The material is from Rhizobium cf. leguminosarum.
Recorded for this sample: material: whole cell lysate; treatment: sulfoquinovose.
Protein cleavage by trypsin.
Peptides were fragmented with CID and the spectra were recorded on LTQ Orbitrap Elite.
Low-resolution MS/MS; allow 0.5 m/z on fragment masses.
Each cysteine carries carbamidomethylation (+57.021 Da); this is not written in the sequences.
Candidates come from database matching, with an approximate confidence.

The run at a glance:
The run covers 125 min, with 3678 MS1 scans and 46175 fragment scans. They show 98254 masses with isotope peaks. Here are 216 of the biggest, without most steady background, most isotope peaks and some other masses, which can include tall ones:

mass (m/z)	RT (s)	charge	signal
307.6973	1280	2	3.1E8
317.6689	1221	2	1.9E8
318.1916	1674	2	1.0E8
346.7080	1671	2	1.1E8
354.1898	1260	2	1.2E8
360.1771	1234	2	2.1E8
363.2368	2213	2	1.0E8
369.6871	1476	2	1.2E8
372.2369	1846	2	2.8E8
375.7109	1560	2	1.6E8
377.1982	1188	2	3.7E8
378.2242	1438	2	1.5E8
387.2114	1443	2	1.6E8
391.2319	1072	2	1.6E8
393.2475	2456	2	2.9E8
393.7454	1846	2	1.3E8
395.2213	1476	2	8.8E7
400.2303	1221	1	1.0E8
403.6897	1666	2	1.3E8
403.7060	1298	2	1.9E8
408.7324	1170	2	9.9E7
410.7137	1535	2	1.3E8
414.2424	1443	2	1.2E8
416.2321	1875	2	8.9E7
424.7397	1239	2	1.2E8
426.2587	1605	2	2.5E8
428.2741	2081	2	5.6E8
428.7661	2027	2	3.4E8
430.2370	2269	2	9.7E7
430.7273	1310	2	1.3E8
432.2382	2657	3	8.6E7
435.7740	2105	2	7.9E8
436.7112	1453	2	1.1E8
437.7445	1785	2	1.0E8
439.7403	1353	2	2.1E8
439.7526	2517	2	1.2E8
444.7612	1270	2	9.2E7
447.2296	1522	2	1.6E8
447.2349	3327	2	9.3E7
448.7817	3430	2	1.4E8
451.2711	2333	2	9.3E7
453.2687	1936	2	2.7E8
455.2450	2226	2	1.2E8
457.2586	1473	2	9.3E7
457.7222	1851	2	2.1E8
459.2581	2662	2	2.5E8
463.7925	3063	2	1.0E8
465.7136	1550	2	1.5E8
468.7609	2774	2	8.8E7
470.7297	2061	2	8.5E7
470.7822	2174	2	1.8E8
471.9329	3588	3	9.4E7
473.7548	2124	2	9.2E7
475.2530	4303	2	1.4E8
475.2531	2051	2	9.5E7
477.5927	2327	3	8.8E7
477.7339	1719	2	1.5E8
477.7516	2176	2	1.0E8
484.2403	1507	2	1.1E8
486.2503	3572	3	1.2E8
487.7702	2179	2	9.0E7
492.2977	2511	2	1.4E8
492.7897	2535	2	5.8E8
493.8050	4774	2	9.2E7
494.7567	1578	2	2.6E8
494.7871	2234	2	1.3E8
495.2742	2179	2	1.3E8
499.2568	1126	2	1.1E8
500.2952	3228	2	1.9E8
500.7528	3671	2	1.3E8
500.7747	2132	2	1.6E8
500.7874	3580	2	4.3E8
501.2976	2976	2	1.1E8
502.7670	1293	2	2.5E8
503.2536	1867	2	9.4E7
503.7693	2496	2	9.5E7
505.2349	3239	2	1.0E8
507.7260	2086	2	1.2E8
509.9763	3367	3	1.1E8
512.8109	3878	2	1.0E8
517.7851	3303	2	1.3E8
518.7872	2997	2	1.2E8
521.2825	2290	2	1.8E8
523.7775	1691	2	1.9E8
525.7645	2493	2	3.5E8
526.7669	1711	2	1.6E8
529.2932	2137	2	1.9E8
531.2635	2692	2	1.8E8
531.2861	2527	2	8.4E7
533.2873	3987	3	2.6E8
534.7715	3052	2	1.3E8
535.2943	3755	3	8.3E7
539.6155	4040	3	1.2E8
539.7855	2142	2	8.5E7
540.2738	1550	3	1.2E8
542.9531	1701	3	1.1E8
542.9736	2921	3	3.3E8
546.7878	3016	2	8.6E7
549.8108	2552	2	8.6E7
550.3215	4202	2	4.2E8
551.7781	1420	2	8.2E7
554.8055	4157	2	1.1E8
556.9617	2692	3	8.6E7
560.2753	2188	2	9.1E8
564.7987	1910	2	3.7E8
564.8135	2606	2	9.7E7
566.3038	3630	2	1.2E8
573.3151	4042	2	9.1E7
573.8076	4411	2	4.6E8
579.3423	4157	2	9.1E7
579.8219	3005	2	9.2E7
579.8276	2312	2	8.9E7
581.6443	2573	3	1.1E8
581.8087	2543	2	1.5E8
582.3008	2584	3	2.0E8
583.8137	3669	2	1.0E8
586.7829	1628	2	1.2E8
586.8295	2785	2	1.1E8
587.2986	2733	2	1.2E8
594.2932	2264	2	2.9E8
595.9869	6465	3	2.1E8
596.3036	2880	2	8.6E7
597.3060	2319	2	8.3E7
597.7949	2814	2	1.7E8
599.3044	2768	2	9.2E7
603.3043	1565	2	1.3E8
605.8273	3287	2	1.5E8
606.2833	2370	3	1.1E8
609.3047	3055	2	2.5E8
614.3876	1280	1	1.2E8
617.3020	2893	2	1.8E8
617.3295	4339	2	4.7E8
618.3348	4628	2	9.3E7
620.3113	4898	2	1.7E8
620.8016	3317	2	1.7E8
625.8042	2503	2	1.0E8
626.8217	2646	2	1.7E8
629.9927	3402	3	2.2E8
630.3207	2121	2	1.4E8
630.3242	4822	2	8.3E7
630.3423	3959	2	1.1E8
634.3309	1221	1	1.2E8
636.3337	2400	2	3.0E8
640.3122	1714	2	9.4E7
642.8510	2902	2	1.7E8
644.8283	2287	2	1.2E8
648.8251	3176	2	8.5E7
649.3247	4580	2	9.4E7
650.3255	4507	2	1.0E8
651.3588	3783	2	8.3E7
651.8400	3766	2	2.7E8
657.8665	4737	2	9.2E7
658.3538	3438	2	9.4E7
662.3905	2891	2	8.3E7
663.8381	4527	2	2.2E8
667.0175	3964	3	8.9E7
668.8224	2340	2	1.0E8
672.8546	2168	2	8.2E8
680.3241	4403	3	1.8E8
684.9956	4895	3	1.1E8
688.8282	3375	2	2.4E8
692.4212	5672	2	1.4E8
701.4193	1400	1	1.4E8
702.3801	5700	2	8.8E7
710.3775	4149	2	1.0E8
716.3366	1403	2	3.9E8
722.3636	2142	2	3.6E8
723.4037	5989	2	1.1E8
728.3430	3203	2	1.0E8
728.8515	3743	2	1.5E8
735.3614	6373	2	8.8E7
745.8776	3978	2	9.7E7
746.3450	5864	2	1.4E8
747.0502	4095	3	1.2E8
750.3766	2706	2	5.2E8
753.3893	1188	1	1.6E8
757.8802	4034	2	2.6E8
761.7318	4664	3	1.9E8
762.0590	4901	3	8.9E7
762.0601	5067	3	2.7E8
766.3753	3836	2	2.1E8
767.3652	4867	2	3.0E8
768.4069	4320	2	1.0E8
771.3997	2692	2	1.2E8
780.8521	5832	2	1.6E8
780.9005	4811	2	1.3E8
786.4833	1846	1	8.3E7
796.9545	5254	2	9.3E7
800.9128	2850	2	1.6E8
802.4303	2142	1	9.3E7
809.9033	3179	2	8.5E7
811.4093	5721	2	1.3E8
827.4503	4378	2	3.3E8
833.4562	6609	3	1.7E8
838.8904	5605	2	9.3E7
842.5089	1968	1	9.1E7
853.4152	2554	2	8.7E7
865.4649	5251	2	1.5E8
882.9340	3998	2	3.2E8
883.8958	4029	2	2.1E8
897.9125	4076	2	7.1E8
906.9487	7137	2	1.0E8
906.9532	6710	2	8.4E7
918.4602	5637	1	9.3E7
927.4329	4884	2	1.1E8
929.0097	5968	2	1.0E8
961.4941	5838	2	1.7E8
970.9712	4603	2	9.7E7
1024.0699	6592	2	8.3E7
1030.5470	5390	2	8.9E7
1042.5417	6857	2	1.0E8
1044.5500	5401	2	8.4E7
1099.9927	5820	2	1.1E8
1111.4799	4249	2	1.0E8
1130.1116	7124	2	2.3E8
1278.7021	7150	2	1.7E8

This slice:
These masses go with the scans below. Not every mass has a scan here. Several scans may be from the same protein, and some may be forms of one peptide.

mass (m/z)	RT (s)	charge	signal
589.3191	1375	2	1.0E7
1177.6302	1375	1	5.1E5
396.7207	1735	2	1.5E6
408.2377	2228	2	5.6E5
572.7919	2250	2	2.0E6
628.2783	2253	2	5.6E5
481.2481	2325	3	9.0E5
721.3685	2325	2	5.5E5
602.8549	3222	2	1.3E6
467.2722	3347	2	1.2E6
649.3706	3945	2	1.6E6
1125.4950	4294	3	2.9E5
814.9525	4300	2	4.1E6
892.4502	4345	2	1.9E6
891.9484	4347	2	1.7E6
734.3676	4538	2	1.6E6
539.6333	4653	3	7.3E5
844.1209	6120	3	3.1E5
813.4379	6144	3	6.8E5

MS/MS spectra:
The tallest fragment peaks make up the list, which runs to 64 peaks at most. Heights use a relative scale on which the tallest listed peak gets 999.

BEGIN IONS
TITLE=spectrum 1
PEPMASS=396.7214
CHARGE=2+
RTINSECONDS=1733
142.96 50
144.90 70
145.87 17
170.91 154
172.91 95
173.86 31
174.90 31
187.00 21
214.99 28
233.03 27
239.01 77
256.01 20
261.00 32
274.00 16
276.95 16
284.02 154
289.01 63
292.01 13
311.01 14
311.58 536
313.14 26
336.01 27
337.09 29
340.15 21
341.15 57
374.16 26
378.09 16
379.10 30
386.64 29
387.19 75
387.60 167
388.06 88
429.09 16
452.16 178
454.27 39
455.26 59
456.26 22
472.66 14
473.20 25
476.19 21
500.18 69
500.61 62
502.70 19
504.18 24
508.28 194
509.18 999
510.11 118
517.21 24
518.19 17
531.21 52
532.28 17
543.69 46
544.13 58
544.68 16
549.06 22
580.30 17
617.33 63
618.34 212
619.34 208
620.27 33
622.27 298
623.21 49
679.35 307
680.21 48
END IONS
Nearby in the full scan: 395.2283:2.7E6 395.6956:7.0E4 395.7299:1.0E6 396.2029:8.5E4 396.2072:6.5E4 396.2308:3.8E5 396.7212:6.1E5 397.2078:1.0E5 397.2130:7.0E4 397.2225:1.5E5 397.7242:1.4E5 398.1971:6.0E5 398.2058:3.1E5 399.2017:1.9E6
Assigned peaks: 289.01 [y2 +NR], 452.16 [y3 +Y], 509.18 [y4 +G], 622.27 [y5 +I], 311.58 [y5++], 679.35 [y6 +G], 170.91 [b2 +LG], 284.02 [b3 +I], 341.15 [b4 +G], 504.18 [b5 +Y], 618.34 [b6 +N], 142.96 [a2], 387.60 [p-H2O++], 510.11 [y4 M+1], 623.21 [y5 M+1], 680.21 [y6 M+1]
Candidate: LGIGYNR [0.99]
From: DNA translocase FtsK (HLI17_27975, A0A7Y2W835, Rhizobium laguerreae)

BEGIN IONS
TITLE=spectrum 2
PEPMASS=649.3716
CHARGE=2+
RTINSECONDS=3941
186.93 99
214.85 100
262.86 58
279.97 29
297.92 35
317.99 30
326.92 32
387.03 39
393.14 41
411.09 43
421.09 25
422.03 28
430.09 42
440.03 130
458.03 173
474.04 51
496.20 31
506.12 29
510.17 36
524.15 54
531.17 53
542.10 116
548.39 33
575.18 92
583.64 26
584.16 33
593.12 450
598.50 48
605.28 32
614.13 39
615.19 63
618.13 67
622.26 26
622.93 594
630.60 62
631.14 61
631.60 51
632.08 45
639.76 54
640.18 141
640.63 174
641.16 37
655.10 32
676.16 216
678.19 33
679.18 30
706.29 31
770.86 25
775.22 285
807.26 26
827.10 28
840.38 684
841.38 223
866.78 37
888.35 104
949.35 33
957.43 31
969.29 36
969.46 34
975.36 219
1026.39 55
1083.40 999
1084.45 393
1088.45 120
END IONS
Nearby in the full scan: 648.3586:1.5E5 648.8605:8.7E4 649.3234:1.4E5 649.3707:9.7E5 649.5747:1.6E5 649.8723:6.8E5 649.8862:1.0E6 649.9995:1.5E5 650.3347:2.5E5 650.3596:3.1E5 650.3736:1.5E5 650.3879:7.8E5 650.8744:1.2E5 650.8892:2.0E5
Assigned peaks: 531.17 [y5], 840.38 [y8 +PVI], 969.46 [y9 +E], 1026.39 [y10 +G], 1083.40 [y11 +G], 542.10 [y11++], 214.85 [b2 +TI], 458.03 [b5 +GGE], 440.03 [b5-H2O], 949.35 [b10-H2O], 186.93 [a2], 430.09 [a5], 640.18 [p-H2O++], 841.38 [y8 M+1], 1084.45 [y11 M+1]
Candidate: TIGGEPVIAELAK [0.95]
From: DNA translocase FtsK (HLI17_27975, A0A7Y2W835, Rhizobium laguerreae)

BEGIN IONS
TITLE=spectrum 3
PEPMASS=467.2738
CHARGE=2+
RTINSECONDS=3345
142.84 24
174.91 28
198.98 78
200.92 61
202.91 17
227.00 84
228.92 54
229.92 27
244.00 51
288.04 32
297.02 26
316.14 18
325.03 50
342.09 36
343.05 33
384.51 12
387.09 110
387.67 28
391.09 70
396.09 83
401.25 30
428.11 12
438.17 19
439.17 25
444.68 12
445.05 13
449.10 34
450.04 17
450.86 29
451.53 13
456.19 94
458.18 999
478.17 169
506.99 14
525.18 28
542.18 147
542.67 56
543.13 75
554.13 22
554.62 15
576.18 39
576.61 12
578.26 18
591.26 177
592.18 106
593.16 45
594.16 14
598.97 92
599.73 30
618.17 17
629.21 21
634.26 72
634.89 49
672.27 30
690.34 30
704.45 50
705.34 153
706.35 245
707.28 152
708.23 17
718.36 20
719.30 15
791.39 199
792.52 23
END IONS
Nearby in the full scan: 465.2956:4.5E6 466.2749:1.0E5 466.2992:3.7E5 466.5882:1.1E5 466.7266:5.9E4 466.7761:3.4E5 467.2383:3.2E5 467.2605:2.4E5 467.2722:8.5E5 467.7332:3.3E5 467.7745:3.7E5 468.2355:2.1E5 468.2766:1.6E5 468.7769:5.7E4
Assigned peaks: 244.00 [y2 +PK], 391.09 [y3 +F], 478.17 [y4 +S], 591.26 [y5 +I], 704.45 [y6 +L], 791.39 [y7 +S], 396.09 [y7++], 456.19 [b5], 690.34 [b7 +SF], 227.00 [y2-NH3], 325.03 [b4-H2O], 525.18 [b6-H2O], 672.27 [b7-H2O], 458.18 [p-H2O++], 792.52 [y7 M+1]
Candidate: AASLISFPK [0.99]
From: DNA translocase FtsK (HLI17_27975, A0A7Y2W835, Rhizobium laguerreae)

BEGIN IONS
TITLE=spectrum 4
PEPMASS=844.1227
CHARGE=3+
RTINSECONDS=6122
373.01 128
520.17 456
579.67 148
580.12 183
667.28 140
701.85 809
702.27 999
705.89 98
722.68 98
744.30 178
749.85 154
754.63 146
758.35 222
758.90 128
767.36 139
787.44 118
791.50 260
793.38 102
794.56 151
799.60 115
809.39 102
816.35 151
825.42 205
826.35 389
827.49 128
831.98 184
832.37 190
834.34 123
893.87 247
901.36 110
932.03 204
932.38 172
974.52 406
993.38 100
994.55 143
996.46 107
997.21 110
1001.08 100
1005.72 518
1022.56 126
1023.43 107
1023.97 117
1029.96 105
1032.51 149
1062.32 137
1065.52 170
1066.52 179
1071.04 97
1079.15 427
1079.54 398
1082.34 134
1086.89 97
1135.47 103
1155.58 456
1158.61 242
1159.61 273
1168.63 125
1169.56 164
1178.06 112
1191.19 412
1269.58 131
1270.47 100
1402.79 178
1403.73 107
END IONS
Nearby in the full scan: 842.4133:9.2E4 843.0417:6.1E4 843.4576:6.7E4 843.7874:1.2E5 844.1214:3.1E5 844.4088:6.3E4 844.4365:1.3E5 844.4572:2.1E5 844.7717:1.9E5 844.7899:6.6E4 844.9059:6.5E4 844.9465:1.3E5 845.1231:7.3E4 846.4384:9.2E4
Assigned peaks: no ion series assigned
Candidate: no confident match

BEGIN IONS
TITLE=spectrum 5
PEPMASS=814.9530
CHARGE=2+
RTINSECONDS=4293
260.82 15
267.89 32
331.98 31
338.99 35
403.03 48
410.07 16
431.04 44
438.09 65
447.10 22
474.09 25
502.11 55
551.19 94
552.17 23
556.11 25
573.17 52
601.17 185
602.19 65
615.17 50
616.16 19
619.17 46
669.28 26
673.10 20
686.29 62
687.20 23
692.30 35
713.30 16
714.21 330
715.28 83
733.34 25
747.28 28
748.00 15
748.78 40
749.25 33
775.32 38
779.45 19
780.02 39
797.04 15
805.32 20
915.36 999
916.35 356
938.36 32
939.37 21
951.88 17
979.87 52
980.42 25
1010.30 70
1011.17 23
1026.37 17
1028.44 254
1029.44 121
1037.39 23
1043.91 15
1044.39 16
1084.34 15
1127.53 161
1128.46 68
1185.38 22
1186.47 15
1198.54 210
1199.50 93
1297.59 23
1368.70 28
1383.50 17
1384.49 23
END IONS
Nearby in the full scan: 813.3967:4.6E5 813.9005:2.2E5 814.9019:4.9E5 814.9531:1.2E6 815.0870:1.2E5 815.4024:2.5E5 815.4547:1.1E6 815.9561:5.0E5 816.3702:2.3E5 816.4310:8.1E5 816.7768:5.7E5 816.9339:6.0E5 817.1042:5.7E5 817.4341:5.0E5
Assigned peaks: 747.28 [y7], 915.36 [y9 +PA], 1028.44 [y10 +I], 1127.53 [y11 +V], 1198.54 [y12 +A], 1297.59 [y13 +V], 1368.70 [y14 +A], 733.34 [y15++ +P], 331.98 [b3 +YPA], 431.04 [b4 +V], 502.11 [b5 +A], 601.17 [b6 +V], 714.21 [b7 +I], 939.37 [b10 +PAG], 403.03 [a4], 474.09 [a5], 573.17 [a6], 686.29 [a7], 602.19 [b6 M+1], 715.28 [b7 M+1], 916.35 [y9 M+1], 1029.44 [y10 M+1], 1128.46 [y11 M+1], 1199.50 [y12 M+1]
Candidate: YPAVAVIPAGSSVEIR [0.99]
From: SH3 domain-containing protein (HFO42_15775, A0AAJ1A9H4, Rhizobium leguminosarum)

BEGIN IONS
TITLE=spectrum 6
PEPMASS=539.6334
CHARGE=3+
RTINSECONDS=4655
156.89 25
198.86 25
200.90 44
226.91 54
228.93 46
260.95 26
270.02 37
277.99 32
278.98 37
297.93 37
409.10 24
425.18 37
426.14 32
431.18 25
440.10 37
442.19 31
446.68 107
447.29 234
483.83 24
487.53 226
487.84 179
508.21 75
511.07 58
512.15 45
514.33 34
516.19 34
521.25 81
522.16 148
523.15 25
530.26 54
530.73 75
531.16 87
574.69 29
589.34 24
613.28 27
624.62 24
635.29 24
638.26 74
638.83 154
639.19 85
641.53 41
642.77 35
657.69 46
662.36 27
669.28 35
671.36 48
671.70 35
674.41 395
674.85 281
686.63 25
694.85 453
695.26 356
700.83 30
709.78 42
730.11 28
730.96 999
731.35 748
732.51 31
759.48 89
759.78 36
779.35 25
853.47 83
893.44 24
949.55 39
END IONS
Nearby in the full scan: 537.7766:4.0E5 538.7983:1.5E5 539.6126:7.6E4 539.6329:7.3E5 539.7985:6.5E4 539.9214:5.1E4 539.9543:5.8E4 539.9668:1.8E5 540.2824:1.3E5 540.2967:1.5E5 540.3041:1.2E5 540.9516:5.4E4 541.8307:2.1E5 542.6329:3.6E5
Assigned peaks: 674.41 [y11++], 730.96 [y12++ +L], 442.19 [b4], 487.53 [b8++], 671.36 [b11++ +LVR], 695.26 [b6-H2O], 522.16 [y8-H2O++ or y8-NH3++], 531.16 [y8++ or y4]
Candidate: RLGDDRPYLVRTR [0.40]
From: Uncharacterized protein (HLI17_18845, A0A7Y2R6Y0, Rhizobium laguerreae), if the peptide is right

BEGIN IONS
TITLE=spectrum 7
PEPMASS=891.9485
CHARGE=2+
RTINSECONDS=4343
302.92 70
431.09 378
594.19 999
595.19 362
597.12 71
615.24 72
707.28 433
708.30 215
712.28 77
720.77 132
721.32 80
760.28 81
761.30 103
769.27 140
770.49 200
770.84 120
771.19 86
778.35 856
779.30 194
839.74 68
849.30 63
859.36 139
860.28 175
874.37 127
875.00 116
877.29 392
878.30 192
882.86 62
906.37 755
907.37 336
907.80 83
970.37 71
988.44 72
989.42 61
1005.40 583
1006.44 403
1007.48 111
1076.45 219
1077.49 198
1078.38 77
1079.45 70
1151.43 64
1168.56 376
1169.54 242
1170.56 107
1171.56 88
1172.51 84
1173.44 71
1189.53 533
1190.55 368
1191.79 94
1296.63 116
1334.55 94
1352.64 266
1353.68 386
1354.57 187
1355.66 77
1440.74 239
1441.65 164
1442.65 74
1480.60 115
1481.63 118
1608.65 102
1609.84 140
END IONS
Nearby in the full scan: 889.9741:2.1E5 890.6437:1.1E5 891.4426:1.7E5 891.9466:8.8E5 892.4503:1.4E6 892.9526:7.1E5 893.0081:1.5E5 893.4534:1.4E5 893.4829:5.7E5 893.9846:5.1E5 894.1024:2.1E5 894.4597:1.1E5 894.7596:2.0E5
Assigned peaks: 302.92 [y2 +QR], 431.09 [y3 +Q], 594.19 [y4 +Y], 707.28 [y5 +L], 778.35 [y6 +A], 906.37 [y7 +Q], 1168.56 [y9 +YV], 1296.63 [y10 +Q], 1353.68 [y11 +G], 1440.74 [y12 +S], 720.77 [y12++], 770.49 [y13++ +V], 615.24 [b6], 877.29 [b8 +YV], 1076.45 [b10 +QA], 1189.53 [b11 +L], 1352.64 [b12 +Y], 1480.60 [b13 +Q], 1608.65 [b14 +Q], 1151.43 [y9-NH3], 597.12 [b6-H2O], 760.28 [b7-H2O], 859.36 [b8-H2O], 860.28 [b8-NH3], 1334.55 [b12-H2O], 849.30 [a8], 761.30 [b7-NH3 or y6-NH3], 1005.40 [y8 or b9], 882.86 [p-H2O++], 595.19 [y4 M+1], 708.30 [y5 M+1], 779.30 [y6 M+1], 878.30 [b8 M+1], 907.37 [y7 M+1], 1169.54 [y9 M+1], 1190.55 [b11 M+1], 1354.57 [y11 M+1], 1441.65 [y12 M+1], 1481.63 [b13 M+1]
Candidate: GWVSGQYVQALYQQR [0.99]
From: SH3 domain-containing protein (HFO42_15775, A0AAJ1A9H4, Rhizobium leguminosarum)

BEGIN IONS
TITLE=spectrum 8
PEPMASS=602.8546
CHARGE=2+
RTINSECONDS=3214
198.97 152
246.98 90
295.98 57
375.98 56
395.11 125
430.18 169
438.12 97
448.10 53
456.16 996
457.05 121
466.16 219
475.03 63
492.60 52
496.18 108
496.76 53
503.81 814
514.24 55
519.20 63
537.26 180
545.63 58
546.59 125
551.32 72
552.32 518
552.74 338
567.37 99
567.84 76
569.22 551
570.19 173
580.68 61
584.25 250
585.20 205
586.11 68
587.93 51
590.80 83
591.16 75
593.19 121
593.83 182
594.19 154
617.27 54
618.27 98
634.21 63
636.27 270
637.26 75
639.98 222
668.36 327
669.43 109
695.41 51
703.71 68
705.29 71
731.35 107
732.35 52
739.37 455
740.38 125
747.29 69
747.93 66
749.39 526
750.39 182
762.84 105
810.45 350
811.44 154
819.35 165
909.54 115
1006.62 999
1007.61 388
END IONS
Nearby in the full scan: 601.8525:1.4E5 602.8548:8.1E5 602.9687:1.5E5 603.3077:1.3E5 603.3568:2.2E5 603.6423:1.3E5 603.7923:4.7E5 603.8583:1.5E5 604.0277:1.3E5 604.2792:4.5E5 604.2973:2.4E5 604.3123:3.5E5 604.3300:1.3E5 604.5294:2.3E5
Assigned peaks: 456.16 [y4], 569.22 [y5 +L], 668.36 [y6 +V], 739.37 [y7 +A], 810.45 [y8 +A], 909.54 [y9 +V], 1006.62 [y10 +P], 503.81 [y10++], 552.32 [y11++ +P], 198.97 [b2 +TP], 295.98 [b3 +P], 395.11 [b4 +V], 466.16 [b5 +A], 537.26 [b6 +A], 636.27 [b7 +V], 749.39 [b8 +L], 551.32 [y5-H2O], 448.10 [b5-H2O], 519.20 [b6-H2O], 618.27 [b7-H2O], 731.35 [b8-H2O], 438.12 [a5 or y4-H2O], 593.83 [p-H2O++], 457.05 [y4 M+1], 570.19 [y5 M+1], 637.26 [b7 M+1], 669.43 [y6 M+1], 732.35 [b8-H2O M+1], 740.38 [y7 M+1], 750.39 [b8 M+1], 811.44 [y8 M+1], 1007.61 [y10 M+1]
Candidate: TPPVAAVLPSPR [0.99]
From: DNA translocase FtsK (HLI17_27975, A0A7Y2W835, Rhizobium laguerreae)

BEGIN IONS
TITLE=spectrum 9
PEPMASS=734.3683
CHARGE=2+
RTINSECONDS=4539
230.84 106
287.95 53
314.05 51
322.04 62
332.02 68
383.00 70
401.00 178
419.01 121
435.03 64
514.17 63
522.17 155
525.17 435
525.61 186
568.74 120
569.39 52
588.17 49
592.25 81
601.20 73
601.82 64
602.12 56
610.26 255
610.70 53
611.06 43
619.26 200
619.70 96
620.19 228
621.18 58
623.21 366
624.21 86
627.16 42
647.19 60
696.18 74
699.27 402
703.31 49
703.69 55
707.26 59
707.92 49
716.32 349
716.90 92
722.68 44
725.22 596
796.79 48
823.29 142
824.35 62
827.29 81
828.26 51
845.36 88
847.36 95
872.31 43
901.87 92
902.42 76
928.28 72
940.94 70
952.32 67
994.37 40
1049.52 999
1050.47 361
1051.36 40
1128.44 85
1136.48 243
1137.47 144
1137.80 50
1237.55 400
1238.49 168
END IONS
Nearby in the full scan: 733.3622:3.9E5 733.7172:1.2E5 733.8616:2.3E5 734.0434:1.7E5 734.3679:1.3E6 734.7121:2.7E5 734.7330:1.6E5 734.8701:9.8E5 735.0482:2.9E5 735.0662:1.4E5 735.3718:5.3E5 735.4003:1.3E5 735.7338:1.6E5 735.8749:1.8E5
Assigned peaks: 322.04 [y2 +FR], 435.03 [y3 +L], 522.17 [y4 +S], 623.21 [y5 +T], 823.29 [y7 +SI], 952.32 [y8 +E], 1049.52 [y9 +P], 525.17 [y9++], 1136.48 [y10 +S], 568.74 [y10++], 1237.55 [y11 +T], 619.26 [y11++], 230.84 [b2 +TE], 332.02 [b3 +T], 419.01 [b4 +S], 845.36 [b8], 610.26 [y11-H2O++], 314.05 [b3-H2O], 401.00 [b4-H2O], 627.16 [b6-H2O], 827.29 [b8-H2O], 928.28 [b9-H2O], 1128.44 [b11-H2O], 725.22 [p-H2O++], 624.21 [y5 M+1], 824.35 [y7 M+1], 1050.47 [y9 M+1], 1137.47 [y10 M+1], 1238.49 [y11 M+1]
Candidate: TETSPESITSLFR [0.99]
From: DNA translocase FtsK (HLI17_27975, A0A7Y2W835, Rhizobium laguerreae)

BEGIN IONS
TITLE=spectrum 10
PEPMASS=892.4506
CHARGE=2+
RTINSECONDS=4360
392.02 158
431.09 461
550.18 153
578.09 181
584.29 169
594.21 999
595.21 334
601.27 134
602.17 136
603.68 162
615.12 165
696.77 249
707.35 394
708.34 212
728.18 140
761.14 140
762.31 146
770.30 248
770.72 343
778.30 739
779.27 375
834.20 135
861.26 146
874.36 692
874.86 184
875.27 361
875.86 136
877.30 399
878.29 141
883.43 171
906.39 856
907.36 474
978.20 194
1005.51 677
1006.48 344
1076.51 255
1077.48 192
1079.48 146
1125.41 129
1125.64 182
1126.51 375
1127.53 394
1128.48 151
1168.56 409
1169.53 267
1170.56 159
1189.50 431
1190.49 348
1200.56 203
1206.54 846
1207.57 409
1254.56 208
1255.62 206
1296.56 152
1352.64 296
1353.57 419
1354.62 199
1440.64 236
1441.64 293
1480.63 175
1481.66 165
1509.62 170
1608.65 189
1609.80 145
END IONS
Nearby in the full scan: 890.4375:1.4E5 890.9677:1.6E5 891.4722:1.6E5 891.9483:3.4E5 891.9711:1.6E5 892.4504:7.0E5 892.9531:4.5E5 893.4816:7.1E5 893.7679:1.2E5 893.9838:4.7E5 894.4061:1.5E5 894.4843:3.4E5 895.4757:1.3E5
Assigned peaks: 431.09 [y3 +QQR], 594.21 [y4 +Y], 707.35 [y5 +L], 906.39 [y7 +QA], 1005.51 [y8 +V], 1168.56 [y9 +Y], 1296.56 [y10 +Q], 1353.57 [y11 +G], 1440.64 [y12 +S], 770.72 [y13++ +V], 615.12 [b6], 877.30 [b8 +YV], 1076.51 [b10 +QA], 1189.50 [b11 +L], 1352.64 [b12 +Y], 1480.63 [b13 +Q], 1608.65 [b14 +Q], 778.30 [y6 or b7], 595.21 [y4 M+1], 708.34 [y5 M+1], 878.29 [b8 M+1], 907.36 [y7 M+1], 1006.48 [y8 M+1], 1077.48 [b10 M+1], 1169.53 [y9 M+1], 1190.49 [b11 M+1], 1354.62 [y11 M+1], 1481.66 [b13 M+1], 1609.80 [b14 M+1]
Candidate: GWVSGQYVQALYQQR with an M+1 precursor [0.90] / GWVSGQ[+0.9840]YVQALYQQR [0.05]
From: SH3 domain-containing protein (HFO42_15775, A0AAJ1A9H4, Rhizobium leguminosarum)

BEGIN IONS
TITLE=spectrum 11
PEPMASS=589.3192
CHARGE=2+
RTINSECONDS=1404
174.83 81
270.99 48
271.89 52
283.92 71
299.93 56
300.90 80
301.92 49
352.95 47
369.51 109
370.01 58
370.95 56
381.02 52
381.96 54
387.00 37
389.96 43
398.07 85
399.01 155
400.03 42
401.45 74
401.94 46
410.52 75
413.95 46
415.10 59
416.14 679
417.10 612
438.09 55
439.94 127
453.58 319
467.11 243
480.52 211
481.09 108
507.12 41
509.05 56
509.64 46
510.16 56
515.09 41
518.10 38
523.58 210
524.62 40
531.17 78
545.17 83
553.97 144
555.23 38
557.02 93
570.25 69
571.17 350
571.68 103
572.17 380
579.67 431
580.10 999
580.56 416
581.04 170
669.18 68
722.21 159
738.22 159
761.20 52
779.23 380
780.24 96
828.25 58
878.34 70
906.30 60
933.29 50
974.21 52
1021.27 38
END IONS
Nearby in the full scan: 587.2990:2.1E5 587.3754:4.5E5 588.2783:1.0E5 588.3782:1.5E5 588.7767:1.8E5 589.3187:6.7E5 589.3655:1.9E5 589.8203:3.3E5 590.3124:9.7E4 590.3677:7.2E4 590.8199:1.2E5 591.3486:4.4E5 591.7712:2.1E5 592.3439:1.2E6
Assigned peaks: 553.97 [y5], 722.21 [y7 +PA], 779.23 [y8 +G], 878.34 [y9 +V], 299.93 [b3 +EGL], 399.01 [b4 +V], 738.22 [b8], 761.20 [y8-H2O], 381.02 [b4-H2O], 438.09 [b5-H2O], 271.89 [a3], 439.94 [y4 or y9++], 580.10 [p-H2O++], 400.03 [b4 M+1], 780.24 [y8 M+1]
Candidate: EGLVGPANHVGK [0.99]
From: DNA translocase FtsK (HLI17_27975, A0A7Y2W835, Rhizobium laguerreae)

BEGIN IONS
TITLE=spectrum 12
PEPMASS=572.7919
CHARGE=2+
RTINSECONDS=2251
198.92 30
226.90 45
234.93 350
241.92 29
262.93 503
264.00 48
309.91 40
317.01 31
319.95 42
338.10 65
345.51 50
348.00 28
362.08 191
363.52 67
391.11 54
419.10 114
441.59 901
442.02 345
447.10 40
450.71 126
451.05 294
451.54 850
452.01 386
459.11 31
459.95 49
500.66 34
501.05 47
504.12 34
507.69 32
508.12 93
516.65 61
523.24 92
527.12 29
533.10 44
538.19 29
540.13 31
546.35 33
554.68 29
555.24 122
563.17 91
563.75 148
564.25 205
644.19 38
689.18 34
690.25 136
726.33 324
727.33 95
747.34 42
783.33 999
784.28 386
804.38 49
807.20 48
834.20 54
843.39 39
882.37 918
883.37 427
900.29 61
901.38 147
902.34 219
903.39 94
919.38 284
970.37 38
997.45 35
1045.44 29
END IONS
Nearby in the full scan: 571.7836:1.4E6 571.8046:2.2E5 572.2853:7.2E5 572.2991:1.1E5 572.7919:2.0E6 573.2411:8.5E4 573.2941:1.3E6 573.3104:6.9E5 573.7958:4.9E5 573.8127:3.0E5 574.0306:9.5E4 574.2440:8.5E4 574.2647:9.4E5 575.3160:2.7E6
Assigned peaks: 338.10 [y2 +YR], 501.05 [y3 +Y], 726.33 [y5 +PQ], 783.33 [y6 +G], 882.37 [y7 +V], 441.59 [y7++], 1045.44 [y8 +Y], 523.24 [y8++], 262.93 [b2 +VY], 362.08 [b3 +V], 419.10 [b4 +G], 644.19 [b6 +PQ], 807.20 [b7 +Y], 970.37 [b8 +Y], 234.93 [a2], 391.11 [a4], 563.75 [p-H2O++], 727.33 [y5 M+1], 784.28 [y6 M+1], 883.37 [y7 M+1]
Candidate: VYVGPQYYR [0.99]
From: SH3 domain-containing protein (HFO42_15775, A0AAJ1A9H4, Rhizobium leguminosarum)

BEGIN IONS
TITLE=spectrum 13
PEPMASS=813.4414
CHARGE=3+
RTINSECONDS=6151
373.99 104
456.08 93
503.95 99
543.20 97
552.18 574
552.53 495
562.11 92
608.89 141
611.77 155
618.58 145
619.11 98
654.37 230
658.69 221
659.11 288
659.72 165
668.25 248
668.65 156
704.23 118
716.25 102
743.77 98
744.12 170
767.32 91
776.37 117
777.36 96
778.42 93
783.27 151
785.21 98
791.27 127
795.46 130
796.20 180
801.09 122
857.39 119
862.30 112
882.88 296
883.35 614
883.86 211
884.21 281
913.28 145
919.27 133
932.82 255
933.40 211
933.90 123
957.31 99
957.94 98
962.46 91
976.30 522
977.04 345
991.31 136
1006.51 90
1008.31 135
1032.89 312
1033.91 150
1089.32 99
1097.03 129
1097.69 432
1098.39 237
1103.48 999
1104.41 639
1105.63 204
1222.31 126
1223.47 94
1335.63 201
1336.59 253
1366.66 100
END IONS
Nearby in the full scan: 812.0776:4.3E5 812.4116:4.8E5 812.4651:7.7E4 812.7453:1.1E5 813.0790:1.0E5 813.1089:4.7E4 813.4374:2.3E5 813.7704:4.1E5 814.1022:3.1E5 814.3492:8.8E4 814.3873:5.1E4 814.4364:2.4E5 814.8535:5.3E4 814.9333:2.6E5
Assigned peaks: 659.11 [y12++], 744.12 [y14++ +GI], 883.35 [y16++ +YD], 932.82 [y17++ +V], 976.30 [y18++ +S], 1032.89 [y19++ +L], 1097.03 [y20++ +E], 373.99 [b3 +MLE], 1008.31 [b9], 791.27 [b14++], 933.40 [b8-H2O], 1103.48 [b10-H2O], 1104.41 [b10-H2O M+1]
Candidate: MLELSVYDGIPHLLTPVVTDPK with an M+1 precursor [0.95]
From: DNA translocase FtsK (HLI17_27975, A0A7Y2W835, Rhizobium laguerreae)

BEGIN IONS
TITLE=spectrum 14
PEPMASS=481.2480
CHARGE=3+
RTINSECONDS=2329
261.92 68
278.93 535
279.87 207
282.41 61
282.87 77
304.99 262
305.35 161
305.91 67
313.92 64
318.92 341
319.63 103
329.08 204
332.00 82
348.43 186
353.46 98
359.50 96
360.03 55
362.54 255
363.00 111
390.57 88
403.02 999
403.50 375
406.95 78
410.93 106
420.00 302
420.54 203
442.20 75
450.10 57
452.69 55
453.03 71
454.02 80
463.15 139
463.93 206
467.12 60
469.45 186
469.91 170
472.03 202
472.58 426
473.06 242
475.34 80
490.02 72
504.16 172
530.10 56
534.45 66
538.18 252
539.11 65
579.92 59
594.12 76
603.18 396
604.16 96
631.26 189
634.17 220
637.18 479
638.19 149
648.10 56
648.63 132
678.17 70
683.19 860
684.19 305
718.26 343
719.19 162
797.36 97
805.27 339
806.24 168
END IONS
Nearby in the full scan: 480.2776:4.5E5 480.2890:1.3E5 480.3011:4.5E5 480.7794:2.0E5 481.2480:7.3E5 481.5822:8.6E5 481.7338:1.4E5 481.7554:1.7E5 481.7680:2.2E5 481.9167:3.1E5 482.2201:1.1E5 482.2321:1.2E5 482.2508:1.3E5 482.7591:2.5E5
Assigned peaks: 504.16 [y4], 718.26 [y6 +DV], 359.50 [y6++], 805.27 [y7 +S], 403.02 [y7++], 452.69 [y8++ +V], 538.18 [b5], 637.18 [b6 +V], 318.92 [b6++], 362.54 [b7++ +S], 420.00 [b8++ +D], 469.91 [b9++ +V], 603.18 [y5 or y11++], 475.34 [p-H2O+++], 539.11 [b5 M+1], 638.19 [b6 M+1], 719.19 [y6 M+1], 806.24 [y7 M+1]
Candidate: VHGPFVSDVEVEK [0.99]
From: DNA translocase FtsK (HLI17_27975, A0A7Y2W835, Rhizobium laguerreae)

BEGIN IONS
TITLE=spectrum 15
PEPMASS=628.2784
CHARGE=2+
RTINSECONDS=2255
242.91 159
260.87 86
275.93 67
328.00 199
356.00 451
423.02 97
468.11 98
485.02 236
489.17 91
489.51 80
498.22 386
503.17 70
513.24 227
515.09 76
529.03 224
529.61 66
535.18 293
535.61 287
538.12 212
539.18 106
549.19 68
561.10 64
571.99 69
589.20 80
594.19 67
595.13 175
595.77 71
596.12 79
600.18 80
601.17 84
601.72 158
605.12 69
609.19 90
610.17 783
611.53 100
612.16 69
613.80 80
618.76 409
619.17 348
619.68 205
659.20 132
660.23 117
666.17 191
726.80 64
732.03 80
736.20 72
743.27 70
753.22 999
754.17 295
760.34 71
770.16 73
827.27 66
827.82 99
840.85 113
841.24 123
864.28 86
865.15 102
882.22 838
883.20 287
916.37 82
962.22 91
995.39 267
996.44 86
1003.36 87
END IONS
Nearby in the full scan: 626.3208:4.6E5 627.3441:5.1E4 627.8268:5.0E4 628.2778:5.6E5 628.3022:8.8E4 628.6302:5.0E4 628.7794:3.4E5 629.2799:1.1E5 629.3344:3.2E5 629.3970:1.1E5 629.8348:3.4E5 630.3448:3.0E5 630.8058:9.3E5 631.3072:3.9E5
Assigned peaks: 275.93 [y2 +EK], 423.02 [y3 +F], 538.12 [y4 +D], 666.17 [y5 +Q], 753.22 [y6 +S], 882.22 [y7 +E], 995.39 [y8 +I], 498.22 [y8++], 260.87 [b2 +EM], 503.17 [b4 +IE], 736.20 [y6-NH3], 864.28 [y7-H2O], 242.91 [b2-H2O], 356.00 [b3-H2O], 485.02 [b4-H2O], 571.99 [b5-H2O], 962.22 [b8-H2O], 619.17 [p-H2O++], 754.17 [y6 M+1], 883.20 [y7 M+1], 996.44 [y8 M+1]
Candidate: EMIESQDFEK [0.99]
From: DNA translocase FtsK (HLI17_27975, A0A7Y2W835, Rhizobium laguerreae)

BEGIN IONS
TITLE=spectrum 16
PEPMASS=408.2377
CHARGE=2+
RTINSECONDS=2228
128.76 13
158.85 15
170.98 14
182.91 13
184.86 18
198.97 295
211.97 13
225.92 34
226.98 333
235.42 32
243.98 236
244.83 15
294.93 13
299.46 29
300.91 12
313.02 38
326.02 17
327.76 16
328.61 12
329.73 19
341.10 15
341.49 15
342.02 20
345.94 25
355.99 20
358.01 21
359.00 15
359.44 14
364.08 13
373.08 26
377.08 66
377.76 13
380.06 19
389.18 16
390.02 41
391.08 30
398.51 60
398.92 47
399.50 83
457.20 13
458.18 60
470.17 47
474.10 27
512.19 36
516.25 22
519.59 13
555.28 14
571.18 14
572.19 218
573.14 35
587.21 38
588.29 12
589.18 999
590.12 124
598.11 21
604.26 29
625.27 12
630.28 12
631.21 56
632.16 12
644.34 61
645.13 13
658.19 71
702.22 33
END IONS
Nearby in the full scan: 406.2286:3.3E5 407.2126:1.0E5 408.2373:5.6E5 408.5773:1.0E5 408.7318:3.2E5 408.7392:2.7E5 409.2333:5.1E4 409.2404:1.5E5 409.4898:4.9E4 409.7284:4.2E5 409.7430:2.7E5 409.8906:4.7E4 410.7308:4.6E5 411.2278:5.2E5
Assigned peaks: 243.98 [y2 +PK], 458.18 [y4 +VD], 589.18 [y5 +M], 702.22 [y6 +I], 226.98 [b2 +LI], 358.01 [b3 +M], 572.19 [b5 +VD], 198.97 [a2], 573.14 [b5 M+1], 590.12 [y5 M+1]
Candidate: LIMVDPK [0.98]
From: DNA translocase FtsK (HLI17_27975, A0A7Y2W835, Rhizobium laguerreae)

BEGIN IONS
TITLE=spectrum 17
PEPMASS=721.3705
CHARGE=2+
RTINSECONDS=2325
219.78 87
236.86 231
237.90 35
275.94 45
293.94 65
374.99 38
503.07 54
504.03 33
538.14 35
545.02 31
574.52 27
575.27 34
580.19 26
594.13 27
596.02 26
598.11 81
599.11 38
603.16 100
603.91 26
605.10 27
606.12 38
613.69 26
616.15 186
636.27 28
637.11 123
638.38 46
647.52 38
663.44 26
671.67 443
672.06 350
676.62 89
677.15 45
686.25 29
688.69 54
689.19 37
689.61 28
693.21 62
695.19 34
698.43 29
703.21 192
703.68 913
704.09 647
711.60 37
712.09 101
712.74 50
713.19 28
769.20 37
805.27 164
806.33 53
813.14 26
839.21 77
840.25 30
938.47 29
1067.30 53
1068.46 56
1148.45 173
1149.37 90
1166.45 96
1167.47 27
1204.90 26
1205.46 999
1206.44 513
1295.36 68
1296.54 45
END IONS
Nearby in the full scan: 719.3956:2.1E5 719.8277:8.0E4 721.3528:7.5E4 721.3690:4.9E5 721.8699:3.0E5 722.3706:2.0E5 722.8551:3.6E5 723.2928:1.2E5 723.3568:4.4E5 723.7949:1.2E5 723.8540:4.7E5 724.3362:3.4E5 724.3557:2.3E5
The same neutral mass as scan 14, in a different charge state and at about the same time. Recurring here: that scan's b5, b6 and y7.
Assigned peaks: 374.99 [y3 +VEK], 603.16 [y5 +VE], 805.27 [y7 +SD], 1148.45 [y10 +PFV], 1205.46 [y11 +G], 671.67 [y12++ +H], 236.86 [b2 +VH], 293.94 [b3 +G], 538.14 [b5 +PF], 637.11 [b6 +V], 839.21 [b8 +SD], 1067.30 [b10 +VE], 1166.45 [b11 +V], 1295.36 [b12 +E], 712.09 [p-H2O++], 806.33 [y7 M+1], 840.25 [b8 M+1], 1149.37 [y10 M+1], 1167.47 [b11 M+1], 1206.44 [y11 M+1], 1296.54 [b12 M+1]
Candidate: VHGPFVSDVEVEK [0.99]
From: DNA translocase FtsK (HLI17_27975, A0A7Y2W835, Rhizobium laguerreae)

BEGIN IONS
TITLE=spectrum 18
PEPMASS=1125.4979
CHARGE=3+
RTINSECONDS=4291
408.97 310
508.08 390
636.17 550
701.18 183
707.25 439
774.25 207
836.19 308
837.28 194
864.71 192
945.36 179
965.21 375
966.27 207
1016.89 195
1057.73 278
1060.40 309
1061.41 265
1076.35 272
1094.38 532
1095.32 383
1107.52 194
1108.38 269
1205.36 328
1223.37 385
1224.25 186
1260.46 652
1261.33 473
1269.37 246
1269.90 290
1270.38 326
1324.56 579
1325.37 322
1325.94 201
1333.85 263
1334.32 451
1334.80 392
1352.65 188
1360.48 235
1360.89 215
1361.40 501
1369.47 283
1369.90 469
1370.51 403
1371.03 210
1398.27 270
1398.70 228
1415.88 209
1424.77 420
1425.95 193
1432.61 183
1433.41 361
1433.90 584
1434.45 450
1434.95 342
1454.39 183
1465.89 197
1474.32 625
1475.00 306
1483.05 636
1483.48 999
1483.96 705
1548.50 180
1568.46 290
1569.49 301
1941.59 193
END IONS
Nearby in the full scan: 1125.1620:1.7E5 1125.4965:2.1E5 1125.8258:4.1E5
Assigned peaks: 408.97 [y3 +FDK], 508.08 [y4 +V], 636.17 [y6 +GA], 707.25 [y7 +A], 836.19 [y8 +E], 965.21 [y9 +E], 1094.38 [y10 +E], 1223.37 [y11 +E], 1324.56 [y12 +T], 1568.46 [y14 +DE], 1941.59 [y17 +DEE], 1057.73 [y19++ +TA], 1465.89 [y26++], 945.36 [b8], 1060.40 [b9 +D], 1260.46 [b11 +TV], 1361.40 [b12 +T], 1432.61 [b13 +A], 774.25 [b14++ +D], 1269.90 [b22++], 1334.32 [b23++ +E], 1369.90 [b24++ +A], 1398.27 [b25++ +G], 1433.90 [b26++ +A], 1483.48 [b27++ +V], 1360.48 [b24-H2O++], 1016.89 [b18-NH3++ or b18-H2O++], 1076.35 [y10-H2O or b19++], 1205.36 [b21++ or y11-H2O], 837.28 [y8 M+1], 966.27 [y9 M+1], 1061.41 [b9 M+1], 1095.32 [y10 M+1], 1224.25 [y11 M+1], 1261.33 [b11 M+1], 1325.37 [y12 M+1], 1569.49 [y14 M+1]
Candidate: TQGRPEYLDTVTADEEDETEEEEAGAVFDK with an M+1 precursor [0.90] / TQGRPEYLDTVTADEEEETDEEEAGAVFDK with an M+1 precursor [0.05]
From: DNA translocase FtsK (HLI17_27975, A0A7Y2W835, Rhizobium laguerreae)

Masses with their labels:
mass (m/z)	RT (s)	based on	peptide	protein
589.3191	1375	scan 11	EGLVGPANHVGK	DNA translocase FtsK (A0A7Y2W835)
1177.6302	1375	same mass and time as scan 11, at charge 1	EGLVGPANHVGK	DNA translocase FtsK (A0A7Y2W835)
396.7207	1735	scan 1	LGIGYNR	DNA translocase FtsK (A0A7Y2W835)
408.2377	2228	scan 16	LIMVDPK	DNA translocase FtsK (A0A7Y2W835)
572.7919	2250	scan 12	VYVGPQYYR	SH3 domain-containing protein (A0AAJ1A9H4)
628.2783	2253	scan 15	EMIESQDFEK	DNA translocase FtsK (A0A7Y2W835)
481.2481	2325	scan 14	VHGPFVSDVEVEK	DNA translocase FtsK (A0A7Y2W835)
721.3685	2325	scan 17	VHGPFVSDVEVEK	DNA translocase FtsK (A0A7Y2W835)
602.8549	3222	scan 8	TPPVAAVLPSPR	DNA translocase FtsK (A0A7Y2W835)
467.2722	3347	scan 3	AASLISFPK	DNA translocase FtsK (A0A7Y2W835)
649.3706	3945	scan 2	TIGGEPVIAELAK	DNA translocase FtsK (A0A7Y2W835)
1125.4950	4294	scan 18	TQGRPEYLDTVTADEEDETEEEEAGAVFDK with an M+1 precursor	DNA translocase FtsK (A0A7Y2W835)
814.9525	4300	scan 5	YPAVAVIPAGSSVEIR	SH3 domain-containing protein (A0AAJ1A9H4)
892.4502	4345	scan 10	GWVSGQYVQALYQQR with an M+1 precursor	SH3 domain-containing protein (A0AAJ1A9H4)
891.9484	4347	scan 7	GWVSGQYVQALYQQR	SH3 domain-containing protein (A0AAJ1A9H4)
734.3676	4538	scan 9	TETSPESITSLFR	DNA translocase FtsK (A0A7Y2W835)
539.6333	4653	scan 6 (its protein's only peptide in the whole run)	RLGDDRPYLVRTR (only a guess)	Uncharacterized protein (A0A7Y2R6Y0), if the peptide is right (rests on one peptide)
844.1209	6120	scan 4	unknown	-
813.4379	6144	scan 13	MLELSVYDGIPHLLTPVVTDPK with an M+1 precursor	DNA translocase FtsK (A0A7Y2W835)

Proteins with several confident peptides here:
- Scans 1, 2, 3, 8, 9, 11, 13, 14, 15, 16, 17 and 18: 11 peptides of DNA translocase FtsK (HLI17_27975, A0A7Y2W835, Rhizobium laguerreae). These scans cover residues 148-169, 251-262, 387-396, 408-420, 456-484, 659-671, 678-707, 741-747 and 758-769 of its 780 residues.
- Scans 5, 7, 10 and 12: 3 peptides of SH3 domain-containing protein (HFO42_15775, A0AAJ1A9H4, Rhizobium leguminosarum). These scans cover residues 42-57, 75-89 and 91-99 of its 234 residues.